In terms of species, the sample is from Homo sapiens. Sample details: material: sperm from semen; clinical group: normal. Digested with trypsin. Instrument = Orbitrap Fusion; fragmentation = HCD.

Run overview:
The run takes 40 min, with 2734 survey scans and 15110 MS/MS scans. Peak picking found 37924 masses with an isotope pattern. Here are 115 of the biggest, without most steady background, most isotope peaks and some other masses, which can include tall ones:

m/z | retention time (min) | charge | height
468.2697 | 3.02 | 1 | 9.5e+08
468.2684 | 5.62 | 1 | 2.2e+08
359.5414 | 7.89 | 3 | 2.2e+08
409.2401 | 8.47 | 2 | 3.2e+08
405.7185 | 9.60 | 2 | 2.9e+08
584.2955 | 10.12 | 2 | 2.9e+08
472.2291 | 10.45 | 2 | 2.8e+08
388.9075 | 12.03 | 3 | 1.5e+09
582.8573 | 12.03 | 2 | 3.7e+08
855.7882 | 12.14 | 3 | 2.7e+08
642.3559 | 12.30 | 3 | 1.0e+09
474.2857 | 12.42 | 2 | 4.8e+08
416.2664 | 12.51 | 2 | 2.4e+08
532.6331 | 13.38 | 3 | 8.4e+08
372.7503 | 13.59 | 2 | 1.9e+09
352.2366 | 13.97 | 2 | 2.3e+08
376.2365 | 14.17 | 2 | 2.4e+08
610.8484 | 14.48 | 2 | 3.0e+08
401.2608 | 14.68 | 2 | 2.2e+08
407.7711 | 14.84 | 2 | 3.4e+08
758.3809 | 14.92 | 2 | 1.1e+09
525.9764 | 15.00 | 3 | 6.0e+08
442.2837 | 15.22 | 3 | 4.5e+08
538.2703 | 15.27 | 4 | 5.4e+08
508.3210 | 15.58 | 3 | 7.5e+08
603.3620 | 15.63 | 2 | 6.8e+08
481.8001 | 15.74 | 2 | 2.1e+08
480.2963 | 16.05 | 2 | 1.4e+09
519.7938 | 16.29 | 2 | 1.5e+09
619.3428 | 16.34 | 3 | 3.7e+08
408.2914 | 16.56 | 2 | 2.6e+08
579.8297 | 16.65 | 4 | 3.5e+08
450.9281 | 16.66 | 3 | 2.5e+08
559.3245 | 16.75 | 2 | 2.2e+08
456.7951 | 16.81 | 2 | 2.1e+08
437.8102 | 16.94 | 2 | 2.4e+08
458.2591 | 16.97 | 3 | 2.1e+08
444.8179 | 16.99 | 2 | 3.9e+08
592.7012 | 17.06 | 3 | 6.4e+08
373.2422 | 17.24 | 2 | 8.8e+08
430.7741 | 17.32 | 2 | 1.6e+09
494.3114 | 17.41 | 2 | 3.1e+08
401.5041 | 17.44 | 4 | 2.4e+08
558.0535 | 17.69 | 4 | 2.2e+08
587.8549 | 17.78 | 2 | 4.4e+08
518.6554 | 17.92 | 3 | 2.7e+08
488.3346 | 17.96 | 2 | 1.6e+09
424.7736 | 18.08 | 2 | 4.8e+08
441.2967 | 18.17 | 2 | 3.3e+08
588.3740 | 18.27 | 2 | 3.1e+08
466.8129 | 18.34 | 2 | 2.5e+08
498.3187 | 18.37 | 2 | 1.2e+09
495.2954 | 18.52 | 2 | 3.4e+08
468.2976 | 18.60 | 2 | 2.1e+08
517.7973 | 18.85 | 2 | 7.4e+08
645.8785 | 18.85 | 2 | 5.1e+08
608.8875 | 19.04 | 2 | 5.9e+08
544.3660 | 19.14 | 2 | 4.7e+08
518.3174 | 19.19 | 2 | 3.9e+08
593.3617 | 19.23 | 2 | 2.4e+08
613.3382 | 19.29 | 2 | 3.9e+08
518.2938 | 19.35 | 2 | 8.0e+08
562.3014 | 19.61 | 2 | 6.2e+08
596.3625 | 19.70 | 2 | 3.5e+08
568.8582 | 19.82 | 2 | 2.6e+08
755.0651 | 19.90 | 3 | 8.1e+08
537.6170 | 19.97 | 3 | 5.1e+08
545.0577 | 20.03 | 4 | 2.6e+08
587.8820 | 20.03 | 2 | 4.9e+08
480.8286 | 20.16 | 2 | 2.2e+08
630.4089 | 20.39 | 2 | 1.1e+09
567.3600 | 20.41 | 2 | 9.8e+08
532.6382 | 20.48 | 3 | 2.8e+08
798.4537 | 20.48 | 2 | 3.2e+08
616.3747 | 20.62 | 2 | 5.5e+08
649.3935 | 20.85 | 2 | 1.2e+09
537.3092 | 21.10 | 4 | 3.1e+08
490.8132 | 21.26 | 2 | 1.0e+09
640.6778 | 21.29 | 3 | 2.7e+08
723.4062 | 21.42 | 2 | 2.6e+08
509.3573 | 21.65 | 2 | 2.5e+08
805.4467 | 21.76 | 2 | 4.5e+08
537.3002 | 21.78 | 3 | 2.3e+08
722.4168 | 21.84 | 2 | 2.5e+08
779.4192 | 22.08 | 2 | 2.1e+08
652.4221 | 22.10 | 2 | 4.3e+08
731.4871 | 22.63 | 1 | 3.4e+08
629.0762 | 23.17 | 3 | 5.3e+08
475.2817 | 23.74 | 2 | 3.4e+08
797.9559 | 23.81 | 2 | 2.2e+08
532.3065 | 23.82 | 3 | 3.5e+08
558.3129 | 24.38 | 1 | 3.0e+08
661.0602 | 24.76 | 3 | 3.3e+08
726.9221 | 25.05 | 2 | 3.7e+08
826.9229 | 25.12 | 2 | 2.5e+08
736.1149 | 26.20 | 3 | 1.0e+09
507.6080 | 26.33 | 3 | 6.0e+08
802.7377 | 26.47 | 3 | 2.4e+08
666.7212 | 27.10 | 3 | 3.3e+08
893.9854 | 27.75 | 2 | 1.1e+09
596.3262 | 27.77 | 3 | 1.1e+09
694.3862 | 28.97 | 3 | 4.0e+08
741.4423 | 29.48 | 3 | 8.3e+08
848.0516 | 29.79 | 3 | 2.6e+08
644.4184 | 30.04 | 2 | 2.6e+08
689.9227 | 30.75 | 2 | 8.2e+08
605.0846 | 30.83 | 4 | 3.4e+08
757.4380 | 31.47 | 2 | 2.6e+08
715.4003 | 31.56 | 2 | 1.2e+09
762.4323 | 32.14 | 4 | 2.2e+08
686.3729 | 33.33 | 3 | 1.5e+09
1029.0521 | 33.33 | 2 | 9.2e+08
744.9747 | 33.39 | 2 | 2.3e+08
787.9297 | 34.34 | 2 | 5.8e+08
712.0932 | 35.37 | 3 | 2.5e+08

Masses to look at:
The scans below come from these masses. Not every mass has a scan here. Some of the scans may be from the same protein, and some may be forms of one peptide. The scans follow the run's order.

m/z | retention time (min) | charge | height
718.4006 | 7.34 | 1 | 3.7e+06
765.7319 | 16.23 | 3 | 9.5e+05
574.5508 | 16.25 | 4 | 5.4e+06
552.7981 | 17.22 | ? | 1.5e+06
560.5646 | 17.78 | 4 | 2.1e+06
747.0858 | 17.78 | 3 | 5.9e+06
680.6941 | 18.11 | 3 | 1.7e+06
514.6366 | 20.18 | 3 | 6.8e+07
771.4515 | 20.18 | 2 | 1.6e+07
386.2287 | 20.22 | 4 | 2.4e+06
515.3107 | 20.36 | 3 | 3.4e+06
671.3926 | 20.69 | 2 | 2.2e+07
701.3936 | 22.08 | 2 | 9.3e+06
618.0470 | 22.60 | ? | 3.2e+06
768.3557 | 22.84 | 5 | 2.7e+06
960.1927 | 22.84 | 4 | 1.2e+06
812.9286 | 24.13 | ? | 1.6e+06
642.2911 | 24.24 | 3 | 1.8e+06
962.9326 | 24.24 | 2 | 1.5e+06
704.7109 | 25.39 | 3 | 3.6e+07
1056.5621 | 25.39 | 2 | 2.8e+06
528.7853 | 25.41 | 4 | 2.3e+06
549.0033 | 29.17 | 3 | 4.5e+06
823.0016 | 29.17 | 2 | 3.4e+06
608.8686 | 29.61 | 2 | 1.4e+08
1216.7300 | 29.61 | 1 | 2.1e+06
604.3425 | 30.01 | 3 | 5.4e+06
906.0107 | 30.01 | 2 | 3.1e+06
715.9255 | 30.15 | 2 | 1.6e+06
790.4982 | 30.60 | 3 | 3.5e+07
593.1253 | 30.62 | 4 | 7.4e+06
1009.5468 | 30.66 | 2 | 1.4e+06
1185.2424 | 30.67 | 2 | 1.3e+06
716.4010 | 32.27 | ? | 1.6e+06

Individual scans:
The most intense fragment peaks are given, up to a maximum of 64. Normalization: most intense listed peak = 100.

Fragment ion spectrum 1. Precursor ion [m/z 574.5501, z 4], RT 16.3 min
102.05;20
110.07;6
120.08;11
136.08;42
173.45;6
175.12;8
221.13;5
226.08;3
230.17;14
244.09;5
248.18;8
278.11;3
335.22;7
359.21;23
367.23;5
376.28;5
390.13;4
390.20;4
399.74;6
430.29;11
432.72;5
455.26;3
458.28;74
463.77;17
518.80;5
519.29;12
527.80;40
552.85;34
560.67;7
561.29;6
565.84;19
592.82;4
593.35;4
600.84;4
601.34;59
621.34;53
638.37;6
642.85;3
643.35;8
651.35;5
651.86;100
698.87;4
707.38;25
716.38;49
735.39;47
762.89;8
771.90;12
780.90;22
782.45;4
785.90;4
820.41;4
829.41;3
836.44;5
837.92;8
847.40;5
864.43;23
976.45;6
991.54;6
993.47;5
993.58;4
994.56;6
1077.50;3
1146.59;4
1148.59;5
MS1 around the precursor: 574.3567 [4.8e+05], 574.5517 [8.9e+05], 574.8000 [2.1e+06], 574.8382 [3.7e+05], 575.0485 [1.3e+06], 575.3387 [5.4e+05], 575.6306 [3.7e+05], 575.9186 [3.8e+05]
Fragment assignments: y1 +R (175.12) | y3²⁺ +HK(tmt) (335.22) | y4²⁺ +E (399.74) | y5²⁺ +Q (463.77) | y6²⁺ +Q (527.80) | y7²⁺ +F (601.34) | y8²⁺ +T (651.86) | y9²⁺ +E (716.38) | y10²⁺ +E (780.90) | y11²⁺ +N (837.92) | b1 +(tmt)-E (359.21) | b2 +V (458.28) | b3 +Y (621.34) | b4 +N (735.39) | b5 +E (864.43) | b6 +E (993.47) | y5-NH3²⁺ (455.26) | y6-H2O²⁺ (518.80) | y6-NH3²⁺ (519.29) | y7-NH3²⁺ (592.82) | y8-H2O²⁺ (642.85) | y8-NH3²⁺ (643.35) | y9-H2O²⁺ (707.38) | y10-H2O²⁺ (771.90) | y11-NH3²⁺ (829.41) | b5-NH3 (847.40) | b6-NH3 (976.45) | b7-NH3 (1077.50) | a2 (430.29) | a3 (593.35) | a5 (836.44) | internal NE-H2O (226.08) | internal NE (244.09) | internal YN (278.11) | imm. E (102.05) | imm. H (110.07) | imm. F (120.08) | imm. Y (136.08) | intact tag (230.17)
Sequence: (tmt)-EVYNEETFQQEHK(tmt)R
Estimated confidence: 99%
Not ruled out: n/a

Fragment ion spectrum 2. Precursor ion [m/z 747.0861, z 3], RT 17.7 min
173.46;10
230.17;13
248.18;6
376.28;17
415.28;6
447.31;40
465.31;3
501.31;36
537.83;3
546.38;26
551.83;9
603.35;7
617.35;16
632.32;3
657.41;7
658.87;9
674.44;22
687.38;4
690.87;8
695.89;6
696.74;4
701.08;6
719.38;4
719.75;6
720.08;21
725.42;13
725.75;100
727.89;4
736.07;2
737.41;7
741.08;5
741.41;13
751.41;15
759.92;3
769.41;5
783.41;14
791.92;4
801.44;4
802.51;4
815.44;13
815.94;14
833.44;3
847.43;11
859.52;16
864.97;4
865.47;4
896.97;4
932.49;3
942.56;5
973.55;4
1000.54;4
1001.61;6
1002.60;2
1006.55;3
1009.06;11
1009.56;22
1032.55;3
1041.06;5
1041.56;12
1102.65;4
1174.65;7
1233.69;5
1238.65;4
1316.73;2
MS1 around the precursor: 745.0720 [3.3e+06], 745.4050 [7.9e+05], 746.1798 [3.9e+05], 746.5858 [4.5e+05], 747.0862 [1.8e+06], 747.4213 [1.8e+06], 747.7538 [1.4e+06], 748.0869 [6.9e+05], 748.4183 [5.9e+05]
Fragment assignments: y1 +K(tmt) (376.28) | y2 +A (447.31) | y3 +V (546.38) | y4 +Q (674.44) | y6 +GQ (859.52) | y7 +M(ox) (1006.55) | y9 +TM (1238.65) | b3²⁺ +(tmt)-LK(tmt)E (415.28) | b5 +GD (1001.61) | b5²⁺ (501.31) | b6 +T (1102.65) | b6²⁺ (551.83) | b7 +M (1233.69) | b7²⁺ (617.35) | b8²⁺ +M(ox) (690.87) | b9²⁺ +G (719.38) | b10²⁺ +Q (783.41) | b11²⁺ +Q (847.43) | b12²⁺ +V (896.97) | b13²⁺ +A (932.49) | y4-NH3 (657.41) | y7-CH4SO (942.56) | y9-CH4SO (1174.65) | b8-CH4SO (1316.73) | prec-CH4SO³⁺ (725.75) | prec-H2O³⁺ (741.08) | prec-NH3³⁺ (741.41) | intact tag (230.17)
Sequence: (tmt)-LK(tmt)EGDTMM(ox)GQQVAK(tmt)
Estimated confidence: 99%
Not ruled out: n/a

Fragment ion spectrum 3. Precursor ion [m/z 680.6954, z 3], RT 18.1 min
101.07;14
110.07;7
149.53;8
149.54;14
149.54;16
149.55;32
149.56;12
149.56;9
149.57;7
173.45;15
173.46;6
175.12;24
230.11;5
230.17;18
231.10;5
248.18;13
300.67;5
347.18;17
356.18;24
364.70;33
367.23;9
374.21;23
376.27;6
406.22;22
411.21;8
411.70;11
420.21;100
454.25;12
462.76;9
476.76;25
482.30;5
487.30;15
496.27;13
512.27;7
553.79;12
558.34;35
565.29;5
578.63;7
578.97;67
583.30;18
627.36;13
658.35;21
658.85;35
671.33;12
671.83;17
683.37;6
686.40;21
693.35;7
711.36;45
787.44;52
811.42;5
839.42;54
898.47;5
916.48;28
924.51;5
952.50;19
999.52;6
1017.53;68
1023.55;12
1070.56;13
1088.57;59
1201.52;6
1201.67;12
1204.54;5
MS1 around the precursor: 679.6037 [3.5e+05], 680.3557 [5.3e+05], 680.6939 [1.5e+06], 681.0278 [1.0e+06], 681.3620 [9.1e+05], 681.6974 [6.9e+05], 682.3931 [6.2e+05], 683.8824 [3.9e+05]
Fragment assignments: y1 +R (175.12) | y3 +AQ (374.21) | y4 +L (487.30) | y5 +A (558.34) | y6 +Q (686.40) | y7 +T (787.44) | y8 +E (916.48) | y9 +T (1017.53) | y10 +A (1088.57) | b1 +(tmt)-H (367.23) | b2 +E (496.27) | b3 +S (583.30) | b4 +Q (711.36) | b4²⁺ (356.18) | b5 +Q (839.42) | b5²⁺ (420.21) | b6 +L (952.50) | b6²⁺ (476.76) | b7 +A (1023.55) | b7²⁺ (512.27) | y8-H2O (898.47) | y9-H2O (999.52) | y10-H2O (1070.56) | b3-H2O (565.29) | b4-H2O (693.35) | b4-H2O²⁺ (347.18) | b5-H2O²⁺ (411.21) | b5-NH3²⁺ (411.70) | b8-H2O²⁺ (553.79) | a4 (683.37) | a5 (811.42) | a6 (924.51) | internal TQ (230.11) | internal TE (231.10) | imm. Q (101.07) | imm. H (110.07) | intact tag (230.17)
Sequence: (tmt)-HESQQLATETQALAQR
Estimated confidence: 99%
Not ruled out: n/a

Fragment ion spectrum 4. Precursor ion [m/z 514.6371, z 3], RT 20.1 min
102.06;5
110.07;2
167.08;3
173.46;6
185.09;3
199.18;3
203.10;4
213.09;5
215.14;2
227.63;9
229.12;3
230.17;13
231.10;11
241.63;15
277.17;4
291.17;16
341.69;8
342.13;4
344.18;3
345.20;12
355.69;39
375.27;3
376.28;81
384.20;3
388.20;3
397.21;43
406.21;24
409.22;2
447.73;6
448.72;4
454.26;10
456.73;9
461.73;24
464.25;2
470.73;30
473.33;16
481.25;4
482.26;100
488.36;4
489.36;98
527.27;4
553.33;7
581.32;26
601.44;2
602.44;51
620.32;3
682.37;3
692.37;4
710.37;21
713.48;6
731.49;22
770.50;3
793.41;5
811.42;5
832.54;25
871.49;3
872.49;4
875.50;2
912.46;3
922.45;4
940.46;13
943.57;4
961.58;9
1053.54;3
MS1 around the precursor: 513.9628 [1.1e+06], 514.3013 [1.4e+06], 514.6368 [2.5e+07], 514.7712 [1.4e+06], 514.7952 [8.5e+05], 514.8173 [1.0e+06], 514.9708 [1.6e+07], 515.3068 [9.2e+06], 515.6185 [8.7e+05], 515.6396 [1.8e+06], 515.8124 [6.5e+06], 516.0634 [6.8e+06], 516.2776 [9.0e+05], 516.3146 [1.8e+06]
Fragment assignments: y1 +K(tmt) (376.28) | y2 +L (489.36) | y3 +L (602.44) | y4 +E (731.49) | y5 +T (832.54) | y6 +E (961.58) | b1 +(tmt)-D (345.20) | b2 +H (482.26) | b2²⁺ (241.63) | b3 +V (581.32) | b3²⁺ (291.17) | b4 +E (710.37) | b4²⁺ (355.69) | b5 +T (811.42) | b5²⁺ (406.21) | b6 +E (940.46) | b6²⁺ (470.73) | b7 +L (1053.54) | b7²⁺ (527.27) | y4-H2O (713.48) | y6-H2O (943.57) | b2-H2O (464.25) | b5-H2O (793.41) | b5-H2O²⁺ (397.21) | b6-H2O (922.45) | b6-H2O²⁺ (461.73) | a2 (454.26) | a3 (553.33) | a4 (682.37) | a6 (912.46) | internal ET-CO (203.10) | internal ET-H2O (213.09) | internal VE (229.12) | internal ET (231.10) | internal TEL (344.18) | imm. E (102.06) | imm. H (110.07) | intact tag (230.17)
Sequence: (tmt)-DHVETELLK(tmt)
Estimated confidence: 99%
Not ruled out: n/a

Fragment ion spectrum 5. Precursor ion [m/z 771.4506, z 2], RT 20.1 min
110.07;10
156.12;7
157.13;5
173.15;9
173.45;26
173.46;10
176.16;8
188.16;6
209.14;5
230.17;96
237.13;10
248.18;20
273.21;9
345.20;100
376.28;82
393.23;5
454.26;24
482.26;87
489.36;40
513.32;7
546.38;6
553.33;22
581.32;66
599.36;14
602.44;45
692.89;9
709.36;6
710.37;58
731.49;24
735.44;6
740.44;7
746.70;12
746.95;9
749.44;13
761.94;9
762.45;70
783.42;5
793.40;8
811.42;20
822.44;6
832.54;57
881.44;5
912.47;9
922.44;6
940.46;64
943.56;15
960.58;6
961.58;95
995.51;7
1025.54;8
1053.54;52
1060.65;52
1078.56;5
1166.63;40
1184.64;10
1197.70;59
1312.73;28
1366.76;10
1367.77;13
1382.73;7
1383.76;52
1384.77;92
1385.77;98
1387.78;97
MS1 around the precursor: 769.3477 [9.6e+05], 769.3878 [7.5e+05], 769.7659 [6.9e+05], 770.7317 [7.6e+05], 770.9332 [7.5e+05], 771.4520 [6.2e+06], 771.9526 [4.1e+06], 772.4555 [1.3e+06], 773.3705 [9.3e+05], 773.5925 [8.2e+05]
Same neutral mass as scan 4, at another charge and at about the same time. Recurring here: that scan's b6, b7, y1, y2, y3, y4, y5 and y6.
Fragment assignments: y1 +K(tmt) (376.28) | y2 +L (489.36) | y3 +L (602.44) | y4 +E (731.49) | y5 +T (832.54) | y6 +E (961.58) | y7 +V (1060.65) | y8 +H (1197.70) | y8²⁺ (599.36) | b1 +(tmt)-D (345.20) | b2 +H (482.26) | b3 +V (581.32) | b4 +E (710.37) | b5 +T (811.42) | b6 +E (940.46) | b7 +L (1053.54) | b8 +L (1166.63) | y6-H2O (943.56) | b5-H2O (793.40) | b6-H2O (922.44) | a2 (454.26) | a3 (553.33) | a5 (783.42) | a6 (912.47) | a7 (1025.54) | prec-H2O²⁺ (762.45) | internal HV-CO (209.14) | internal HV (237.13) | imm. H (110.07) | intact tag (230.17)
Sequence: (tmt)-DHVETELLK(tmt)
Estimated confidence: 99%
Not ruled out: n/a

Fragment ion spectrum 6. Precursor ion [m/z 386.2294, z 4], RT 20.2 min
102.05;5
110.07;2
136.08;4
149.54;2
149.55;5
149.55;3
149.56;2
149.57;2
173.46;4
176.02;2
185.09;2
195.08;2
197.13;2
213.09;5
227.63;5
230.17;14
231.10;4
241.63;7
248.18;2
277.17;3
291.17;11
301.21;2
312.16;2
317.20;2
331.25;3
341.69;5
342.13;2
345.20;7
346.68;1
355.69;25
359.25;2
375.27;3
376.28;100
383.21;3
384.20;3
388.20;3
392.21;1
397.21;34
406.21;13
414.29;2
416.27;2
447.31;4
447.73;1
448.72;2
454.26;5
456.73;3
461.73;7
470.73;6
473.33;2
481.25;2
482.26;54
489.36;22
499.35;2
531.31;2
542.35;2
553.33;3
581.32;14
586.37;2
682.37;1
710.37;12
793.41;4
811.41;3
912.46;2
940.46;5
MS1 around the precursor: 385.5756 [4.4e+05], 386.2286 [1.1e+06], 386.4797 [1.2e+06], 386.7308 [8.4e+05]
The same neutral mass as scan 4, at another charge and at about the same time. Shared peaks include scan 4's b4, b4²⁺, b5, b5²⁺, b6, b6²⁺, y1 and y2.
Fragment assignments: y1 +K(tmt) (376.28) | y2 +L (489.36) | b1 +(tmt)-D (345.20) | b2 +H (482.26) | b2²⁺ (241.63) | b3 +V (581.32) | b3²⁺ (291.17) | b4 +E (710.37) | b4²⁺ (355.69) | b5 +T (811.41) | b5²⁺ (406.21) | b6 +E (940.46) | b6²⁺ (470.73) | y1-NH3 (359.25) | b4-H2O²⁺ (346.68) | b5-H2O (793.41) | b5-H2O²⁺ (397.21) | b6-H2O²⁺ (461.73) | a1 (317.20) | a2 (454.26) | a3 (553.33) | a4 (682.37) | a6 (912.46) | internal ET-H2O (213.09) | internal ET (231.10) | imm. E (102.05) | imm. H (110.07) | intact tag (230.17)
Sequence: (tmt)-DHVETELLK(tmt)
Estimated confidence: 99%
Not ruled out: n/a

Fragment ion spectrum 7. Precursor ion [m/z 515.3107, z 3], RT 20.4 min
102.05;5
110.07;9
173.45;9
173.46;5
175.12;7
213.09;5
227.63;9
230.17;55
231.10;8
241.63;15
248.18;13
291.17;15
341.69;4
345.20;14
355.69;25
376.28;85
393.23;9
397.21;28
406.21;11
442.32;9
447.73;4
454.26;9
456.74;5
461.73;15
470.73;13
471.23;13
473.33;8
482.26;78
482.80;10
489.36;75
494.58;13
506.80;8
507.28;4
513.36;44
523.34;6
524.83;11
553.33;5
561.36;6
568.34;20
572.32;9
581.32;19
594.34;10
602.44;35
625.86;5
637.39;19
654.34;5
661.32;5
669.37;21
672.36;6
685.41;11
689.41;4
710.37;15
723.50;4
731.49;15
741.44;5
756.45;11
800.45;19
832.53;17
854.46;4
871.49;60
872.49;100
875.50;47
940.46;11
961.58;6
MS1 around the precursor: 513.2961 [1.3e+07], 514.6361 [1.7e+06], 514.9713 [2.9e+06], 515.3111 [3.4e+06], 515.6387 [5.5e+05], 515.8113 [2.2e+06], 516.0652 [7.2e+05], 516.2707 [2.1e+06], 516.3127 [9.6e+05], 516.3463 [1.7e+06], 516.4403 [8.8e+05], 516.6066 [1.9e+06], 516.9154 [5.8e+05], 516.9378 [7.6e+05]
Fragment assignments: y1 +K(tmt) (376.28) | y2 +L (489.36) | y3 +L (602.44) | y4 +E (731.49) | y5 +T (832.53) | y6 +E (961.58) | b1 +(tmt)-D (345.20) | b2 +H (482.26) | b2²⁺ (241.63) | b3 +V (581.32) | b3²⁺ (291.17) | b4 +E (710.37) | b4²⁺ (355.69) | b5²⁺ +T (406.21) | b6 +E (940.46) | b6²⁺ (470.73) | b5-H2O²⁺ (397.21) | b6-H2O²⁺ (461.73) | a2 (454.26) | a3 (553.33) | internal ET-H2O (213.09) | internal ET (231.10) | imm. E (102.05) | imm. H (110.07) | intact tag (230.17) | b6²⁺+i (471.23)
Sequence: (tmt)-DHVETELLK(tmt) at M+2
Estimated confidence: 90%
Not ruled out: n/a

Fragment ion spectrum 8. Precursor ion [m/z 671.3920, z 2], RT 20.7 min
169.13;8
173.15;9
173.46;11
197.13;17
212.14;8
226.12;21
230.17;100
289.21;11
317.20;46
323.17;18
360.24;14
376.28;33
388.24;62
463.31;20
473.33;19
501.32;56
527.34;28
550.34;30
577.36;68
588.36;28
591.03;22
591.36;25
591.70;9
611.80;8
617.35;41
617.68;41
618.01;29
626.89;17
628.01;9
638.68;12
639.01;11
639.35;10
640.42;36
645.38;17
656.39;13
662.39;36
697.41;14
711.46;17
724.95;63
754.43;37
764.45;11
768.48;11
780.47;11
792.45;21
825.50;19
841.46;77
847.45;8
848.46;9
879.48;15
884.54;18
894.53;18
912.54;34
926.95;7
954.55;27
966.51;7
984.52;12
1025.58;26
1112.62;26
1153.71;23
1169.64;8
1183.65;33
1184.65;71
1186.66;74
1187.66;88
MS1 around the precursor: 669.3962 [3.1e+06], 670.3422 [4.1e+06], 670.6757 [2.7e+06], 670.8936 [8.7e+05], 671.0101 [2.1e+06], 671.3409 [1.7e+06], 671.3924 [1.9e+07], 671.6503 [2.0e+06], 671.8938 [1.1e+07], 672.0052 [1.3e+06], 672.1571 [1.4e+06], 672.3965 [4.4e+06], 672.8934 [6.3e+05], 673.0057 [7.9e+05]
Fragment assignments: y1 +K(tmt) (376.28) | y2 +S (463.31) | y3 +S (550.34) | y4 +F (697.41) | y5 +G (754.43) | y6 +S (841.46) | y7 +I (954.55) | y8 +A (1025.58) | b1 +(tmt)-S (317.20) | b2 +A (388.24) | b3 +I (501.32) | b4 +S (588.36) | b5 +G (645.38) | b6 +F (792.45) | b7 +S (879.48) | b8 +S (966.51) | a1 (289.21) | a2 (360.24) | a3 (473.33) | a6 (764.45) | prec-H2O²⁺ (662.39) | intact tag (230.17)
Sequence: (tmt)-SAISGFSSK(tmt)
Estimated confidence: 99%
Not ruled out: n/a

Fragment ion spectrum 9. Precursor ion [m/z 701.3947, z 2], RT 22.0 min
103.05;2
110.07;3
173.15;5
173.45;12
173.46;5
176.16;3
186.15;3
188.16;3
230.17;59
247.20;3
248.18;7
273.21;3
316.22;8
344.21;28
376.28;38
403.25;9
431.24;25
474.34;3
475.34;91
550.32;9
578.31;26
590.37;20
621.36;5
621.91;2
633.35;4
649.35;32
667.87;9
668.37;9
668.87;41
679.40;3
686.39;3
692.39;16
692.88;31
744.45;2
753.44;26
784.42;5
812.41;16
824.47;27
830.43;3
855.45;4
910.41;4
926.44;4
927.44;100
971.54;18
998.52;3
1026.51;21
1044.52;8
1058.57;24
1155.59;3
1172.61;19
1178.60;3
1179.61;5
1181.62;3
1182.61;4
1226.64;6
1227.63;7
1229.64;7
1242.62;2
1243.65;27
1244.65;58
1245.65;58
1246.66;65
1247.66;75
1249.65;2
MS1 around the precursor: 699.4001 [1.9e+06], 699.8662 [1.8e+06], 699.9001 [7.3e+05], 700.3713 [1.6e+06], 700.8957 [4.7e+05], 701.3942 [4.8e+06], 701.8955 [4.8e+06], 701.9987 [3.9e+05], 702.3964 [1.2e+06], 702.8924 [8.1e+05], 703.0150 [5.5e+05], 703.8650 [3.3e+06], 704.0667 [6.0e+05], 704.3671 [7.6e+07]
Fragment assignments: y1 +K(tmt) (376.28) | y2 +V (475.34) | y3 +D (590.37) | y4 +Y (753.44) | y5 +A (824.47) | y6 +F (971.54) | y7 +S (1058.57) | b1 +(tmt)-N (344.21) | b2 +S (431.24) | b3 +F (578.31) | b4 +A (649.35) | b5 +Y (812.41) | b6 +D (927.44) | b7 +V (1026.51) | b6-NH3 (910.41) | a1 (316.22) | a2 (403.25) | a3 (550.32) | a4 (621.36) | a5 (784.42) | a7 (998.52) | prec-H2O²⁺ (692.39) | prec-NH3²⁺ (692.88) | intact tag (230.17)
Sequence: (tmt)-NSFAYDVK(tmt)
Estimated confidence: 99%
Not ruled out: n/a

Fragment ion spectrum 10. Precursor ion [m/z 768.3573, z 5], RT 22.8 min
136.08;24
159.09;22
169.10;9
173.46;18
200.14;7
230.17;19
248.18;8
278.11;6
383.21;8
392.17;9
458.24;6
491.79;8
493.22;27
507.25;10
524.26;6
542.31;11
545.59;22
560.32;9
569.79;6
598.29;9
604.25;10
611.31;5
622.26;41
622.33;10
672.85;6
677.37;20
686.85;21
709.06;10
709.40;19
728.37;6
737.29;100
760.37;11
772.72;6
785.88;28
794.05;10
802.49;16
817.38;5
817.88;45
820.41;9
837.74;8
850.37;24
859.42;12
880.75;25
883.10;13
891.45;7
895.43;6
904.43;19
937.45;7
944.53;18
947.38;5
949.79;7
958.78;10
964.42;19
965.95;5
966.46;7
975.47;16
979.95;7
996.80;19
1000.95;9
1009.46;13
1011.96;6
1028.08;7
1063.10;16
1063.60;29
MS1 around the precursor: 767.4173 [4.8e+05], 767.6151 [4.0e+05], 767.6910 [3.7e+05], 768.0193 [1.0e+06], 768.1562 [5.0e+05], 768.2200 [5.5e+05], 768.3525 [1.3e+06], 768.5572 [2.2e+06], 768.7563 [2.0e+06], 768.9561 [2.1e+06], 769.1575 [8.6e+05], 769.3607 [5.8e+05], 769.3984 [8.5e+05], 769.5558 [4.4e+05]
Fragment assignments: y3 +C(cam)GR (392.17) | y4 +T (493.22) | y5 +E (622.26) | y6 +D (737.29) | y7 +I (850.37) | y8 +N (964.42) | y14²⁺ (965.95) | y15²⁺ +S (1009.46) | b4²⁺ (491.79) | b5²⁺ +T (542.31) | b6²⁺ +C(cam) (622.33) | b7²⁺ +E (686.85) | b7³⁺ (458.24) | b8²⁺ +M(ox) (760.37) | b8³⁺ (507.25) | b9²⁺ +D (817.88) | b9³⁺ (545.59) | b12²⁺ +WSD (1011.96) | b13³⁺ +K(tmt) (794.05) | b14³⁺ +M (837.74) | b15³⁺ +E (880.75) | b16³⁺ +A (904.43) | b17³⁺ +Y (958.78) | b18³⁺ +N (996.80) | y5-H2O (604.25) | y8-NH3 (947.38) | y15-NH3²⁺ (1000.95) | internal YN (278.11) | internal SDK(tmt) (560.32) | imm. Y (136.08) | imm. W (159.09) | intact tag (230.17)
Sequence: (tmt)-EHK(tmt)ETC(cam)EM(ox)DWSDK(tmt)MEAYNIDETC(cam)GR
Estimated confidence: 99%
Not ruled out: n/a

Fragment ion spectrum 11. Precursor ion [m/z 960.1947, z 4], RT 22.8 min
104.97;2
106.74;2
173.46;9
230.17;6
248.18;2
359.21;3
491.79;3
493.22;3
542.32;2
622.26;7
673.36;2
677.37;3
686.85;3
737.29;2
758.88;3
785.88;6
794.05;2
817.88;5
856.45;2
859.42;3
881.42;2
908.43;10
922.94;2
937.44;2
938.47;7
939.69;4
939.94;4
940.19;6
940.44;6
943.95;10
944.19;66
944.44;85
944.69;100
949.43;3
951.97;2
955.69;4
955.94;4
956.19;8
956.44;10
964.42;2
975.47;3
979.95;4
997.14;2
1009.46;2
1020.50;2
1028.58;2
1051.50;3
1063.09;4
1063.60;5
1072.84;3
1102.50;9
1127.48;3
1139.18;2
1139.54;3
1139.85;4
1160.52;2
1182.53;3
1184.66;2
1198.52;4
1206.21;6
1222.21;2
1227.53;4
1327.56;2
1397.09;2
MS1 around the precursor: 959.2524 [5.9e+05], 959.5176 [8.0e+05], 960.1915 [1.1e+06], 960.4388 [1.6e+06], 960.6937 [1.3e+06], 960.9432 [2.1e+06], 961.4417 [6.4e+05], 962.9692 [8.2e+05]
Same neutral mass as scan 10, in a different charge state and at about the same time. The peaks in common include that scan's b7²⁺, b9²⁺, b13³⁺, y4, y5, y6, y8 and y15²⁺.
Fragment assignments: y4 (493.22) | y5 +E (622.26) | y6 +D (737.29) | y8 +NI (964.42) | y9 +Y (1127.48) | y10 +A (1198.52) | y11 +E (1327.56) | y13²⁺ +K(tmt)M (908.43) | y15²⁺ +SD (1009.46) | y16²⁺ +W (1102.50) | y24³⁺ (1160.52) | b1 +(tmt)-E (359.21) | b4²⁺ +HK(tmt)E (491.79) | b5²⁺ +T (542.32) | b7²⁺ +C(cam)E (686.85) | b9²⁺ +M(ox)D (817.88) | b13³⁺ (794.05) | b20³⁺ (1072.84) | prec-CH4SO⁴⁺ (944.19) | prec-H2O⁴⁺ (955.69) | prec-NH3⁴⁺ (955.94) | intact tag (230.17) | prec-CH4SO⁴⁺+i (944.44) | prec-CH4SO⁴⁺+2i (944.69) | prec-NH3⁴⁺+i (956.19) | prec-NH3⁴⁺+2i (956.44)
Sequence: (tmt)-EHK(tmt)ETC(cam)EM(ox)DWSDK(tmt)MEAYNIDETC(cam)GR
Estimated confidence: 99%
Not ruled out: n/a

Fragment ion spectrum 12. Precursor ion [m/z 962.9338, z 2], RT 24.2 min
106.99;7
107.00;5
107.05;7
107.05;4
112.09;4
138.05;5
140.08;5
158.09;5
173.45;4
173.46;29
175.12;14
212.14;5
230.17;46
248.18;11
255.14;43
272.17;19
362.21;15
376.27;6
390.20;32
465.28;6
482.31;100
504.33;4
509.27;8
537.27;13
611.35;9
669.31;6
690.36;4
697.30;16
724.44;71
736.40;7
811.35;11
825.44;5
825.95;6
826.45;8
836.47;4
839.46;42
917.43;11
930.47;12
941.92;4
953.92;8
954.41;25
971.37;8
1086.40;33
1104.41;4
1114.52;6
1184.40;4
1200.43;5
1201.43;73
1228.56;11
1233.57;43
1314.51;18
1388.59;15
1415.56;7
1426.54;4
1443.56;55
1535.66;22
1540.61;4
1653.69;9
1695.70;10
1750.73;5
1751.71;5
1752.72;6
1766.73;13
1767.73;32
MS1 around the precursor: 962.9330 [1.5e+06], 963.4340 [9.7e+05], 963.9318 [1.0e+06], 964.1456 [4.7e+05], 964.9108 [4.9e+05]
Fragment assignments: y1 +R (175.12) | y2 +P (272.17) | y4 +PL (482.31) | y5 +E (611.35) | y6 +L (724.44) | y7 +D (839.46) | y9 +C(cam)D (1114.52) | y10 +N (1228.56) | y11 +C(cam) (1388.59) | y12 +F (1535.66) | b1 +(tmt)-C(cam) (390.20) | b2 +F (537.27) | b3 +C(cam) (697.30) | b4 +N (811.35) | b5 +C(cam) (971.37) | b6 +D (1086.40) | b7 +D (1201.43) | b8 +L (1314.51) | b9 +E (1443.56) | b10 +P (1540.61) | b11 +L (1653.69) | b12 +P (1750.73) | y1-NH3 (158.09) | y2-NH3 (255.14) | y4-NH3 (465.28) | b7-NH3 (1184.40) | b9-NH3 (1426.54) | a1 (362.21) | a2 (509.27) | a3 (669.31) | a9 (1415.56) | prec-NH3²⁺ (954.41) | imm. R-NH3 (112.09) | intact tag (230.17)
Sequence: (tmt)-C(cam)FC(cam)NC(cam)DDLEPLPR
Estimated confidence: 99%
Not ruled out: n/a

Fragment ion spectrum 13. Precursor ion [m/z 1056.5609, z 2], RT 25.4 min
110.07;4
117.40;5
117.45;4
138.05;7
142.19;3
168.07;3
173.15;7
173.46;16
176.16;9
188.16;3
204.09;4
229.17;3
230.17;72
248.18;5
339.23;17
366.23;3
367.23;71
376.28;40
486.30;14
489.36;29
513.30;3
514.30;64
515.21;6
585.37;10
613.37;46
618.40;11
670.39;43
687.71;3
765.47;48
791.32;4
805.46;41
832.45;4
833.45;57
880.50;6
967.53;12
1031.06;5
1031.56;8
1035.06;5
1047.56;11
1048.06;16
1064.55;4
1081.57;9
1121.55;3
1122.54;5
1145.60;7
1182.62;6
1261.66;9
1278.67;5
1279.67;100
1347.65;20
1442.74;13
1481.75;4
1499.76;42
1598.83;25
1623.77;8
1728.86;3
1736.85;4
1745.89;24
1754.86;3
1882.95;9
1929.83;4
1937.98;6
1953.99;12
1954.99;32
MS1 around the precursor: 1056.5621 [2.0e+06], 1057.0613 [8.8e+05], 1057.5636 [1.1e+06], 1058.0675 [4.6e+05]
Fragment assignments: y1 +K(tmt) (376.28) | y2 +L (489.36) | y3 +E (618.40) | y4 +F (765.47) | y5 +D (880.50) | y6 +S (967.53) | y7 +N (1081.57) | y8 +T (1182.62) | y9 +P (1279.67) | y10 +Y (1442.74) | y11 +G (1499.76) | y12 +V (1598.83) | y13 +F (1745.89) | b1 +(tmt)-H (367.23) | b2 +F (514.30) | b3 +V (613.37) | b4 +G (670.39) | b5 +Y (833.45) | b7 +PT (1031.56) | b8 +N (1145.60) | b10 +SD (1347.65) | b12 +FE (1623.77) | b13 +L (1736.85) | y7-NH3 (1064.55) | y9-H2O (1261.66) | y11-H2O (1481.75) | y13-NH3 (1728.86) | a1 (339.23) | a2 (486.30) | a3 (585.37) | a5 (805.46) | prec-H2O²⁺ (1047.56) | prec-NH3²⁺ (1048.06) | internal PTNSD (515.21) | imm. H (110.07) | intact tag (230.17)
Sequence: (tmt)-HFVGYPTNSDFELK(tmt)
Estimated confidence: 99%
Not ruled out: n/a

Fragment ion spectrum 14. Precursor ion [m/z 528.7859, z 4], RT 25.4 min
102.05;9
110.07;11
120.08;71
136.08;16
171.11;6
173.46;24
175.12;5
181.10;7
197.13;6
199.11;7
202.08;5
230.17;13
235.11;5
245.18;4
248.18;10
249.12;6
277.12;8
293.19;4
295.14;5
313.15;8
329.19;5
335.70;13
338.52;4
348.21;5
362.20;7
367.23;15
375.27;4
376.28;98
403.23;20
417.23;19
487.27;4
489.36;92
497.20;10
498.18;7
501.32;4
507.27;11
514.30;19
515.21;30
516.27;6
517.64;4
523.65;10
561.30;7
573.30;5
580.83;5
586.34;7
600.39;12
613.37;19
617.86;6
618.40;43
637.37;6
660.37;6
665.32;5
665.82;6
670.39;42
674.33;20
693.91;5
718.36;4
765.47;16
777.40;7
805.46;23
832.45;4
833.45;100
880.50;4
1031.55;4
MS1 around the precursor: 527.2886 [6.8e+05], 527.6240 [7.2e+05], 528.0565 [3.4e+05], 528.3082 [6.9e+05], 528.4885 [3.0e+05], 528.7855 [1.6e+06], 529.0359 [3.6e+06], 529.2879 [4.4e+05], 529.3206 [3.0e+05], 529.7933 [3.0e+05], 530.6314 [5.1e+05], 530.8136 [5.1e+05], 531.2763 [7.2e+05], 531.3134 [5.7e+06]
Same neutral mass as scan 13, in a different charge state and at about the same time. Shared peaks include scan 13's b4, b5, b7, y1, y2, y3, y4 and y5.
Fragment assignments: y1 +K(tmt) (376.28) | y2 +L (489.36) | y2²⁺ (245.18) | y3 +E (618.40) | y4 +F (765.47) | y5 +D (880.50) | b1 +(tmt)-H (367.23) | b2 +F (514.30) | b3 +V (613.37) | b4 +G (670.39) | b4²⁺ (335.70) | b5 +Y (833.45) | b5²⁺ (417.23) | b7 +PT (1031.55) | b7²⁺ (516.27) | b8²⁺ +N (573.30) | b10²⁺ +SD (674.33) | y3-H2O (600.39) | b7-H2O²⁺ (507.27) | b10-H2O²⁺ (665.32) | b10-NH3²⁺ (665.82) | a5 (805.46) | internal PT-CO (171.11) | internal PT-H2O (181.10) | internal PT (199.11) | internal NS (202.08) | internal FE-CO (249.12) | internal FE (277.12) | internal PTN-H2O (295.14) | internal PTN (313.15) | internal PTNSD (515.21) | imm. E (102.05) | imm. H (110.07) | imm. F (120.08) | imm. Y (136.08) | intact tag (230.17)
Sequence: (tmt)-HFVGYPTNSDFELK(tmt)
Estimated confidence: 99%
Not ruled out: n/a

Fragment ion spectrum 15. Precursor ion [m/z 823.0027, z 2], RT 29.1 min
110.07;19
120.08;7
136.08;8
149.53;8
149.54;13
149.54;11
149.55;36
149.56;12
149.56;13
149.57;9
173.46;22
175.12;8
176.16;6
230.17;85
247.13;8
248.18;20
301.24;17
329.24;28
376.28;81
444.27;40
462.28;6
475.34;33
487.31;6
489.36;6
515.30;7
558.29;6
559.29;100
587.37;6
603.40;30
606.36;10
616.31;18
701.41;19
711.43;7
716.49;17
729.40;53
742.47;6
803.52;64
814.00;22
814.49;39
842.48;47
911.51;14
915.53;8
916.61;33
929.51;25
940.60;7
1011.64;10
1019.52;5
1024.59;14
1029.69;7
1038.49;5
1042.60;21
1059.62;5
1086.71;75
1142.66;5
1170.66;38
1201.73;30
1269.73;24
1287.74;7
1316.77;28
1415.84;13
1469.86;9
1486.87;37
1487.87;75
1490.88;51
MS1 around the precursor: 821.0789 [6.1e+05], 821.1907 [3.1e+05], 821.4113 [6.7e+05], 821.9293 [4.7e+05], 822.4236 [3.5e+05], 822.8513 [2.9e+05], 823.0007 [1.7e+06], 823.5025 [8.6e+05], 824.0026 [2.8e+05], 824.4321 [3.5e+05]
Fragment assignments: y1 +K(tmt) (376.28) | y2 +V (475.34) | y3 +Q (603.40) | y4 +L (716.49) | y5 +S (803.52) | y6 +I (916.61) | y7 +L (1029.69) | y8 +G (1086.71) | y9 +D (1201.73) | y10 +D (1316.77) | b1 +(tmt)-V (329.24) | b2 +D (444.27) | b3 +D (559.29) | b4 +G (616.31) | b5 +L (729.40) | b6 +I (842.48) | b7 +S (929.51) | b8 +L (1042.60) | b9 +Q (1170.66) | b10 +V (1269.73) | b7-H2O (911.51) | b8-H2O (1024.59) | a1 (301.24) | a5 (701.41) | a9 (1142.66) | prec-H2O²⁺ (814.00) | prec-NH3²⁺ (814.49) | intact tag (230.17)
Sequence: (tmt)-VDDGLISLQVK(tmt)
Estimated confidence: 99%
Not ruled out: n/a

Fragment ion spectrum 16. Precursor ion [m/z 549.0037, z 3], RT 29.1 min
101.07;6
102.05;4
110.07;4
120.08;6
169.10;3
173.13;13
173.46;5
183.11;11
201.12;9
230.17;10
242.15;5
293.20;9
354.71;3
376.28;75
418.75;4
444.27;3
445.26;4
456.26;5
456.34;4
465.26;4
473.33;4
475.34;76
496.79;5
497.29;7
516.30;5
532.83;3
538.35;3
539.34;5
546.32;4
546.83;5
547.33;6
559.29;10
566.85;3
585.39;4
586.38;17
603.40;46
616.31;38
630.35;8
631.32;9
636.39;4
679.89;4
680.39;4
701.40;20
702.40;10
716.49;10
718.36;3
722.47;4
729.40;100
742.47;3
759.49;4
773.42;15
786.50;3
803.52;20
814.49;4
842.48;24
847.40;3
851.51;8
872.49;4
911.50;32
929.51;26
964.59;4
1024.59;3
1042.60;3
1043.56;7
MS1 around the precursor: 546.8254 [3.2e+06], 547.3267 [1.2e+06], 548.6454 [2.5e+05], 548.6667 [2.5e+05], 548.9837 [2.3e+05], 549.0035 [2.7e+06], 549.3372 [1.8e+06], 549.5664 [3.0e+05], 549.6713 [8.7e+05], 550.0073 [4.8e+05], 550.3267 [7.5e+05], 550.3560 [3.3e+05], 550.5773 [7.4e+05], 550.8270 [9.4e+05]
Same neutral mass as scan 15, at another charge and at about the same time. Recurring here: scan 15's b6, b7, b8, y1, y2, y3, y4 and y5.
Fragment assignments: y1 +K(tmt) (376.28) | y2 +V (475.34) | y3 +Q (603.40) | y4 +L (716.49) | y5 +S (803.52) | b2 +(tmt)-VD (444.27) | b3 +D (559.29) | b4 +G (616.31) | b5 +L (729.40) | b6 +I (842.48) | b7 +S (929.51) | b8 +L (1042.60) | y3-H2O (585.39) | y3-NH3 (586.38) | y5-NH3 (786.50) | b7-H2O (911.50) | b8-H2O (1024.59) | a5 (701.40) | a6 (814.49) | internal IS-CO (173.13) | internal IS-H2O (183.11) | internal IS (201.12) | internal LQ (242.15) | imm. Q (101.07) | intact tag (230.17)
Sequence: (tmt)-VDDGLISLQVK(tmt)
Estimated confidence: 99%
Not ruled out: n/a

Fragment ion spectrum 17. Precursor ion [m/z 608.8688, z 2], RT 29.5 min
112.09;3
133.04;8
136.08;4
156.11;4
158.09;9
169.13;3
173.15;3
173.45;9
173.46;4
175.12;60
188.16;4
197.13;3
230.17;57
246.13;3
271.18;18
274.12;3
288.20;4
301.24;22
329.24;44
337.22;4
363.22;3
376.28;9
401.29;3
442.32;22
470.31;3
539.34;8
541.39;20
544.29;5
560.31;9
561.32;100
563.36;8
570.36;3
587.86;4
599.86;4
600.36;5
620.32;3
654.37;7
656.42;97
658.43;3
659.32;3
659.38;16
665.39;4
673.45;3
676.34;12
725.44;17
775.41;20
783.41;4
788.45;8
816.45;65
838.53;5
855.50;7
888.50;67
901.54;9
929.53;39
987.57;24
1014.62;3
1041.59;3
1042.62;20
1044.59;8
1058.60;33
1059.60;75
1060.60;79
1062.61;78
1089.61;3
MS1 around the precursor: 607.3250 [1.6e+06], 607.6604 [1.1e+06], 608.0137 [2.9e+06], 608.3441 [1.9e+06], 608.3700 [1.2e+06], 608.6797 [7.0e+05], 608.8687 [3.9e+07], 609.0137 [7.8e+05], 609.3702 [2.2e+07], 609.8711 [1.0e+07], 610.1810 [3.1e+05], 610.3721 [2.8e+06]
Fragment assignments: y1 +R (175.12) | y2 +L (288.20) | y3 +I (401.29) | y4 +C(cam) (561.32) | y5 +D (676.34) | y6 +V (775.41) | y7 +L (888.50) | b1 +(tmt)-V (329.24) | b2 +L (442.32) | b3 +V (541.39) | b4 +D (656.42) | b5 +C(cam) (816.45) | b6 +I (929.53) | b7 +L (1042.62) | y1-NH3 (158.09) | y2-NH3 (271.18) | y4-NH3 (544.29) | y5-NH3 (659.32) | a1 (301.24) | a5 (788.45) | a6 (901.54) | a7 (1014.62) | prec-H2O²⁺ (599.86) | internal C(cam)I-CO (246.13) | internal C(cam)I (274.12) | imm. R-NH3 (112.09) | imm. C(cam) (133.04) | intact tag (230.17) | prec-H2O²⁺+i (600.36)
Sequence: (tmt)-VLVDC(cam)ILR
Estimated confidence: 99%
Not ruled out: n/a

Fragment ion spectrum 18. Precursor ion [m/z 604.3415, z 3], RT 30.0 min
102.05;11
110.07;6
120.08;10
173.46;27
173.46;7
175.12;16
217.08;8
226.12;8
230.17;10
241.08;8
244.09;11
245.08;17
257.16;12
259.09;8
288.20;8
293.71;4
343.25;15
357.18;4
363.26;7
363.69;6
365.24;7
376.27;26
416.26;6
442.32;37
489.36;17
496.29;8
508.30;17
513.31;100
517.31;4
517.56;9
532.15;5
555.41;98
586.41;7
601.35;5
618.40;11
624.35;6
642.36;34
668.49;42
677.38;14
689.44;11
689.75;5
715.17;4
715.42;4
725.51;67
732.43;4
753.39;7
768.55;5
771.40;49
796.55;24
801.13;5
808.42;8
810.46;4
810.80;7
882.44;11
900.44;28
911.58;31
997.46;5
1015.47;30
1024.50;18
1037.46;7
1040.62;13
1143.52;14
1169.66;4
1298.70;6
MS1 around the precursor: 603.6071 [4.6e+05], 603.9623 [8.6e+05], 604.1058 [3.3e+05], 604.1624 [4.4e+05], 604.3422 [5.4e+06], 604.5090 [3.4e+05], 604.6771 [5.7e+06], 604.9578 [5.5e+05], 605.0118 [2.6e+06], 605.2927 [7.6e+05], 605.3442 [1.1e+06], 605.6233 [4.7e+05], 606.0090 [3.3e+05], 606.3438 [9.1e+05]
Fragment assignments: y1 +R (175.12) | y2 +L (288.20) | y3 +Q (416.26) | y4 +P (513.31) | y4²⁺ (257.16) | y5 +E (642.36) | y6 +E (771.40) | y7 +E (900.44) | y8 +D (1015.47) | y10 +GA (1143.52) | b1 +(tmt)-L (343.25) | b2 +V (442.32) | b3 +L (555.41) | b4 +L (668.49) | b5 +G (725.51) | b6 +A (796.55) | b7 +D (911.58) | b8 +E (1040.62) | b9 +E (1169.66) | b10 +E (1298.70) | y4-NH3 (496.29) | y5-H2O (624.35) | y6-H2O (753.39) | y7-H2O (882.44) | y8-H2O (997.46) | a6 (768.55) | internal DE-CO (217.08) | internal PQ (226.12) | internal EE-H2O (241.08) | internal GAD (244.09) | internal DE (245.08) | internal EE (259.09) | internal LGAD (357.18) | imm. E (102.05) | intact tag (230.17)
Sequence: (tmt)-LVLLGADEEEPQLR
Estimated confidence: 99%
Not ruled out: n/a

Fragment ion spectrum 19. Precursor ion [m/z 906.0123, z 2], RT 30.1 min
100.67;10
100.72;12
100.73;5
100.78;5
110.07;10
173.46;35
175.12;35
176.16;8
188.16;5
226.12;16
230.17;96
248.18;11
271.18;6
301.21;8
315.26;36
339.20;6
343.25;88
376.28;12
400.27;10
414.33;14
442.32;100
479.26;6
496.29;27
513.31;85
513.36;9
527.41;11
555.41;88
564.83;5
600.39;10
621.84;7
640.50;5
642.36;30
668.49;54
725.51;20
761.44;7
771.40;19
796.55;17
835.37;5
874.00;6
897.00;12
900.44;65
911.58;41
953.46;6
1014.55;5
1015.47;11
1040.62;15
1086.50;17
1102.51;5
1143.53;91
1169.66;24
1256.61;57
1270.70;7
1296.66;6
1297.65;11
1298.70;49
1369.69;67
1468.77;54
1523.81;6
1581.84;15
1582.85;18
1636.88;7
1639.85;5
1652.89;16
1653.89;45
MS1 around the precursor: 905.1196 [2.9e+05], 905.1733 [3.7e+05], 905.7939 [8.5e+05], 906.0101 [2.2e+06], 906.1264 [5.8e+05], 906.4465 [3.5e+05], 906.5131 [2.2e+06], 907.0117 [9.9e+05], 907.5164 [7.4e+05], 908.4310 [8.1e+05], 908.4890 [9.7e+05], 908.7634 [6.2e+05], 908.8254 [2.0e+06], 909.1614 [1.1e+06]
Same neutral mass as scan 18, at another charge and at about the same time. Recurring here: that scan's b10, y1, y4, y5, y6, y7, y8 and y10.
Fragment assignments: y1 +R (175.12) | y4 +PQL (513.31) | y5 +E (642.36) | y6 +E (771.40) | y7 +E (900.44) | y8 +D (1015.47) | y9 +A (1086.50) | y10 +G (1143.53) | y11 +L (1256.61) | y12 +L (1369.69) | y13 +V (1468.77) | b1 +(tmt)-L (343.25) | b2 +V (442.32) | b3 +L (555.41) | b4 +L (668.49) | b5 +G (725.51) | b6 +A (796.55) | b7 +D (911.58) | b8 +E (1040.62) | b9 +E (1169.66) | b10 +E (1298.70) | b12 +PQ (1523.81) | y2-NH3 (271.18) | y4-NH3 (496.29) | a1 (315.26) | a2 (414.33) | a3 (527.41) | a4 (640.50) | a10 (1270.70) | prec-H2O²⁺ (897.00) | internal PQ (226.12) | internal PQL (339.20) | intact tag (230.17)
Sequence: (tmt)-LVLLGADEEEPQLR
Estimated confidence: 99%
Not ruled out: n/a

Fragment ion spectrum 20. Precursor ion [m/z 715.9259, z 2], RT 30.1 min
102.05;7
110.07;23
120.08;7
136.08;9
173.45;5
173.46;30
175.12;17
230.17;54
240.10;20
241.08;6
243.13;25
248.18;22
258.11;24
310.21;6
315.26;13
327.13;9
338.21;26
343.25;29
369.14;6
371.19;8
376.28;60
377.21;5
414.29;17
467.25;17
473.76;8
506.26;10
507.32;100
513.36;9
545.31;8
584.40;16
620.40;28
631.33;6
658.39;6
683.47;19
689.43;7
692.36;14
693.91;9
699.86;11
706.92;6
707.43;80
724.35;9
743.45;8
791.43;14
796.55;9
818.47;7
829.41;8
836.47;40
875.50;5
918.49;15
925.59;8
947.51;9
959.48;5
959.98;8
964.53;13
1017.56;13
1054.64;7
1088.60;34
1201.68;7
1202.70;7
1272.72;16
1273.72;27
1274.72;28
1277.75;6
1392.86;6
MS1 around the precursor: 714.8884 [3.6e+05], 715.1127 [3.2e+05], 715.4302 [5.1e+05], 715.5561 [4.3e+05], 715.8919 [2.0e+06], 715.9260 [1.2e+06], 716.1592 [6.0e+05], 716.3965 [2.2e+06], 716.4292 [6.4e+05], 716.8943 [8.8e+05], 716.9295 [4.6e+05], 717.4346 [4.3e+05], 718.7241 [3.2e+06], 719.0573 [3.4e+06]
Fragment assignments: y1 +R (175.12) | y3 +TT (377.21) | y4 +E (506.26) | y8 (918.49) | y9 +V (1017.56) | y10 +A (1088.60) | b1 +(tmt)-I (343.25) | b2 +A (414.29) | b3 +V (513.36) | b4 +A (584.40) | b5 +V (683.47) | b6 +L (796.55) | b7 +E (925.59) | b8 +E (1054.64) | a1 (315.26) | prec-H2O²⁺ (706.92) | imm. E (102.05) | intact tag (230.17)
Sequence: (tmt)-IAVAVLEETTR
Estimated confidence: 99%
Not ruled out: n/a

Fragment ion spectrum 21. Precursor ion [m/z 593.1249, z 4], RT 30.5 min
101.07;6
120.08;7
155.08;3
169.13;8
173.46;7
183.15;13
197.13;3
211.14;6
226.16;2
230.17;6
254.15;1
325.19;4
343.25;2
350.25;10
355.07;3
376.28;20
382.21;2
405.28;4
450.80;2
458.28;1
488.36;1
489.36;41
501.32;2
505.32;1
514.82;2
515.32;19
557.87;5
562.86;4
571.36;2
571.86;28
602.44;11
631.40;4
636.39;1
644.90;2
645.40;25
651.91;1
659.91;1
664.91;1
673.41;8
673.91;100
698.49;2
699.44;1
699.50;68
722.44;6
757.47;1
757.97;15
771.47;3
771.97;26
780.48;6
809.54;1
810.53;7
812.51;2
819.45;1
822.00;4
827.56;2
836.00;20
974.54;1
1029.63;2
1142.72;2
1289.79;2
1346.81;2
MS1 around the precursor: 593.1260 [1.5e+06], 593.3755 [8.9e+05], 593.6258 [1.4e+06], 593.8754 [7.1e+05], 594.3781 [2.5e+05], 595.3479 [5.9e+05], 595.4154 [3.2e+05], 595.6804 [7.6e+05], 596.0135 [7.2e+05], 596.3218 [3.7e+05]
Fragment assignments: y1 +K(tmt) (376.28) | y2 +L (489.36) | y3 +I (602.44) | y4 +P (699.50) | y4²⁺ (350.25) | y5 +Q (827.56) | b1 +(tmt)-I (343.25) | b4²⁺ +AK(tmt)E (450.80) | b5 +E (1029.63) | b5²⁺ (515.32) | b6 +I (1142.72) | b6²⁺ (571.86) | b7 +F (1289.79) | b7²⁺ (645.40) | b8 +G (1346.81) | b8²⁺ (673.91) | b9²⁺ +P (722.44) | b10²⁺ +V (771.97) | b11²⁺ +Q (836.00) | y5-NH3 (810.53) | b6-H2O²⁺ (562.86) | b7-H2O²⁺ (636.39) | b8-H2O²⁺ (664.91) | internal GP (155.08) | internal PV-CO (169.13) | internal PI-CO (183.15) | internal PV (197.13) | internal PI (211.14) | internal GPV (254.15) | internal PVQ (325.19) | internal GPVQ (382.21) | imm. Q (101.07) | imm. F (120.08) | intact tag (230.17)
Sequence: (tmt)-IAK(tmt)EEIFGPVQPILK(tmt)
Estimated confidence: 99%
Not ruled out: n/a

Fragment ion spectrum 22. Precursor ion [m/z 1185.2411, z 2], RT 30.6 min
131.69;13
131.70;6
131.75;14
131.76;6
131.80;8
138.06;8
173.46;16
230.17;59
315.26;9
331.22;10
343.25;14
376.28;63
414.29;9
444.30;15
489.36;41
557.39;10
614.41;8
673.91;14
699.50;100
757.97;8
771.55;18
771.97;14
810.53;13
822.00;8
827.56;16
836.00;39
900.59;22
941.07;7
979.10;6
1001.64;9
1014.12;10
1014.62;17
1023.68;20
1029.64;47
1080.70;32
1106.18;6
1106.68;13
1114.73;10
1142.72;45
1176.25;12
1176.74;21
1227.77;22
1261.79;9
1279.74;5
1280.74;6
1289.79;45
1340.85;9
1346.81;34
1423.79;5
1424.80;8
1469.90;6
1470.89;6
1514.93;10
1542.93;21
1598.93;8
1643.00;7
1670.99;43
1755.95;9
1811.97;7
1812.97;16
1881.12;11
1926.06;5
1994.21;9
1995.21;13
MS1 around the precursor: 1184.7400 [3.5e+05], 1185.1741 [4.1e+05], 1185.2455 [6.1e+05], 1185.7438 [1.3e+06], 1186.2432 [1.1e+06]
The same neutral mass as scan 21, at another charge and at about the same time. The peaks in common include that scan's b8, b8²⁺, b10²⁺, b11²⁺, y1, y2, y4 and y5.
Fragment assignments: y1 +K(tmt) (376.28) | y2 +L (489.36) | y4 +PI (699.50) | y5 +Q (827.56) | y7 +PV (1023.68) | y8 +G (1080.70) | y9 +F (1227.77) | y10 +I (1340.85) | y11 +E (1469.90) | y12 +E (1598.93) | y14²⁺ +AK(tmt) (1014.12) | b1 +(tmt)-I (343.25) | b2 +A (414.29) | b3 +K(tmt) (771.55) | b4 +E (900.59) | b5 +E (1029.64) | b6 +I (1142.72) | b7 +F (1289.79) | b8 +G (1346.81) | b8²⁺ (673.91) | b10 +PV (1542.93) | b10²⁺ (771.97) | b11 +Q (1670.99) | b11²⁺ (836.00) | b13 +PI (1881.12) | b13²⁺ (941.07) | b14 +L (1994.21) | y5-NH3 (810.53) | a1 (315.26) | a5 (1001.64) | a6 (1114.73) | a7 (1261.79) | a10 (1514.93) | a11 (1643.00) | prec-H2O²⁺ (1176.25) | prec-NH3²⁺ (1176.74) | intact tag (230.17) | y14²⁺+i (1014.62) | y11+i (1470.89) | b14+i (1995.21)
Sequence: (tmt)-IAK(tmt)EEIFGPVQPILK(tmt)
Estimated confidence: 99%
Not ruled out: n/a

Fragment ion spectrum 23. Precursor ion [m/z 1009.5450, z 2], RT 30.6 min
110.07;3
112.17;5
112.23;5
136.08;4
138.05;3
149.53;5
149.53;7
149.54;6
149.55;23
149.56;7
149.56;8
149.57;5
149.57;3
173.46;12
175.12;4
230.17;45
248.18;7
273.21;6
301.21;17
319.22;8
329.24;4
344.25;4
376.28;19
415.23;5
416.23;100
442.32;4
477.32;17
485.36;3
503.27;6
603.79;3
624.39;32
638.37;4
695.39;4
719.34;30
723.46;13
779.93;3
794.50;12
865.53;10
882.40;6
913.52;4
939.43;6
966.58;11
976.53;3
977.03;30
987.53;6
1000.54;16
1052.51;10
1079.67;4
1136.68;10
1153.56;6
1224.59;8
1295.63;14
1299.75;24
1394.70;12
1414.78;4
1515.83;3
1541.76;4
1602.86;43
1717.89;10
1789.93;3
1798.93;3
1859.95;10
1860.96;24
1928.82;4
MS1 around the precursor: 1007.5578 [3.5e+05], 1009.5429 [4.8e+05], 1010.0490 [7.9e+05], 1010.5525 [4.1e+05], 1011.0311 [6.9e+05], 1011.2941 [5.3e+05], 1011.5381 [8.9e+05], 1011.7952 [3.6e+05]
Fragment assignments: y1 +K(tmt) (376.28) | y2 +T (477.32) | y3 +F (624.39) | y4 +V (723.46) | y5 +A (794.50) | y6 +A (865.53) | y7 +T (966.58) | y8 +L (1079.67) | y9 +G (1136.68) | y10 +Y (1299.75) | y11 +D (1414.78) | y12 +T (1515.83) | y13 +S (1602.86) | y14 +N(deam) (1717.89) | b1 +(tmt)-A (301.21) | b2 +N(deam) (416.23) | b3 +S (503.27) | b5 +TD (719.34) | b6 +Y (882.40) | b7 +G (939.43) | b8 +L (1052.51) | b9 +T (1153.56) | b10 +A (1224.59) | b11 +A (1295.63) | b12 +V (1394.70) | b13 +F (1541.76) | a1 (273.21) | prec-H2O²⁺ (1000.54) | imm. Y (136.08) | intact tag (230.17)
Sequence: (tmt)-AN(deam)STDYGLTAAVFTK(tmt)
Estimated confidence: 99%
Not ruled out: n/a

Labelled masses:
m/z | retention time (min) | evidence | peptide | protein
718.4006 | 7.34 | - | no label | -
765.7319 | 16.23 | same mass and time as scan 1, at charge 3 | (tmt)-EVYNEETFQQEHK(tmt)R | SLC26A8
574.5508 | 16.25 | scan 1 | (tmt)-EVYNEETFQQEHK(tmt)R | SLC26A8
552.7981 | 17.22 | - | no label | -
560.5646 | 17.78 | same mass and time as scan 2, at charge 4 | (tmt)-LK(tmt)EGDTMM(ox)GQQVAK(tmt) | PTGR1
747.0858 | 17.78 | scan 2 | (tmt)-LK(tmt)EGDTMM(ox)GQQVAK(tmt) | PTGR1
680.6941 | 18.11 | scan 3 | (tmt)-HESQQLATETQALAQR | TEKT4
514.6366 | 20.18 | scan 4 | (tmt)-DHVETELLK(tmt) | TEKT4
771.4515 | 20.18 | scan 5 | (tmt)-DHVETELLK(tmt) | TEKT4
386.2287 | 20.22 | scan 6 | (tmt)-DHVETELLK(tmt) | TEKT4
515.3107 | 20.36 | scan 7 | (tmt)-DHVETELLK(tmt) at M+2 | TEKT4
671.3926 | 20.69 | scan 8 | (tmt)-SAISGFSSK(tmt) | SLC26A8
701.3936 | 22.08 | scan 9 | (tmt)-NSFAYDVK(tmt) | SLC26A8
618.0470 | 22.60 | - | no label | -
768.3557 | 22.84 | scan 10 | (tmt)-EHK(tmt)ETC(cam)EM(ox)DWSDK(tmt)MEAYNIDETC(cam)GR | TEKT4
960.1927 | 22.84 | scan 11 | (tmt)-EHK(tmt)ETC(cam)EM(ox)DWSDK(tmt)MEAYNIDETC(cam)GR | TEKT4
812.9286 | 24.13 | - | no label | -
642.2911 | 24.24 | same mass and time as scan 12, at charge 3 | (tmt)-C(cam)FC(cam)NC(cam)DDLEPLPR | SLC26A8
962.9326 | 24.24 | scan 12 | (tmt)-C(cam)FC(cam)NC(cam)DDLEPLPR | SLC26A8
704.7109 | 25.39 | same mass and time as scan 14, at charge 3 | (tmt)-HFVGYPTNSDFELK(tmt) | PTGR1
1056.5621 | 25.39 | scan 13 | (tmt)-HFVGYPTNSDFELK(tmt) | PTGR1
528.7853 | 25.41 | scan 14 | (tmt)-HFVGYPTNSDFELK(tmt) | PTGR1
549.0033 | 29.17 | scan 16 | (tmt)-VDDGLISLQVK(tmt) | PKM
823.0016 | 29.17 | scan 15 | (tmt)-VDDGLISLQVK(tmt) | PKM
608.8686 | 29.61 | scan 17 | (tmt)-VLVDC(cam)ILR | TEKT4
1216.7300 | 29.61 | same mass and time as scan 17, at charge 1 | (tmt)-VLVDC(cam)ILR | TEKT4
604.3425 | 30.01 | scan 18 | (tmt)-LVLLGADEEEPQLR | THTPA
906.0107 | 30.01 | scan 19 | (tmt)-LVLLGADEEEPQLR | THTPA
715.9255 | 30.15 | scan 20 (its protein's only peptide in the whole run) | (tmt)-IAVAVLEETTR | RGPD1 (or a close relative) (rests on one peptide)
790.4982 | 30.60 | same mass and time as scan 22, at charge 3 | (tmt)-IAK(tmt)EEIFGPVQPILK(tmt) | ALDH1A3
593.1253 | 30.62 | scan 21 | (tmt)-IAK(tmt)EEIFGPVQPILK(tmt) | ALDH1A3
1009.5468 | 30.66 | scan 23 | (tmt)-AN(deam)STDYGLTAAVFTK(tmt) | ALDH1A3
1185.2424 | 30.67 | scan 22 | (tmt)-IAK(tmt)EEIFGPVQPILK(tmt) | ALDH1A3
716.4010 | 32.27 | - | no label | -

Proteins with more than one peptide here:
- Scans 1, 8, 9 and 12: 4 peptides of Testis anion transporter 1 (SLC26A8, Q96RN1). These scans cover residues 7-15, 19-26, 28-41 and 609-621 of its 970 residues.
- Scans 2, 13 and 14: 2 peptides of Prostaglandin reductase 1 (PTGR1, Q14914). These scans cover residues 12-25 and 57-70 of its 329 residues.
- Scans 3, 4, 5, 6, 7, 10, 11 and 17: 4 peptides of Tektin-4 (TEKT4, Q8WW24). These scans cover residues 67-82, 158-166, 194-218 and 268-275 of its 435 residues.
- Scans 21, 22 and 23: 2 peptides of Retinaldehyde dehydrogenase 3 (ALDH1A3, P47895). These scans cover residues 407-421 and 432-446 of its 512 residues.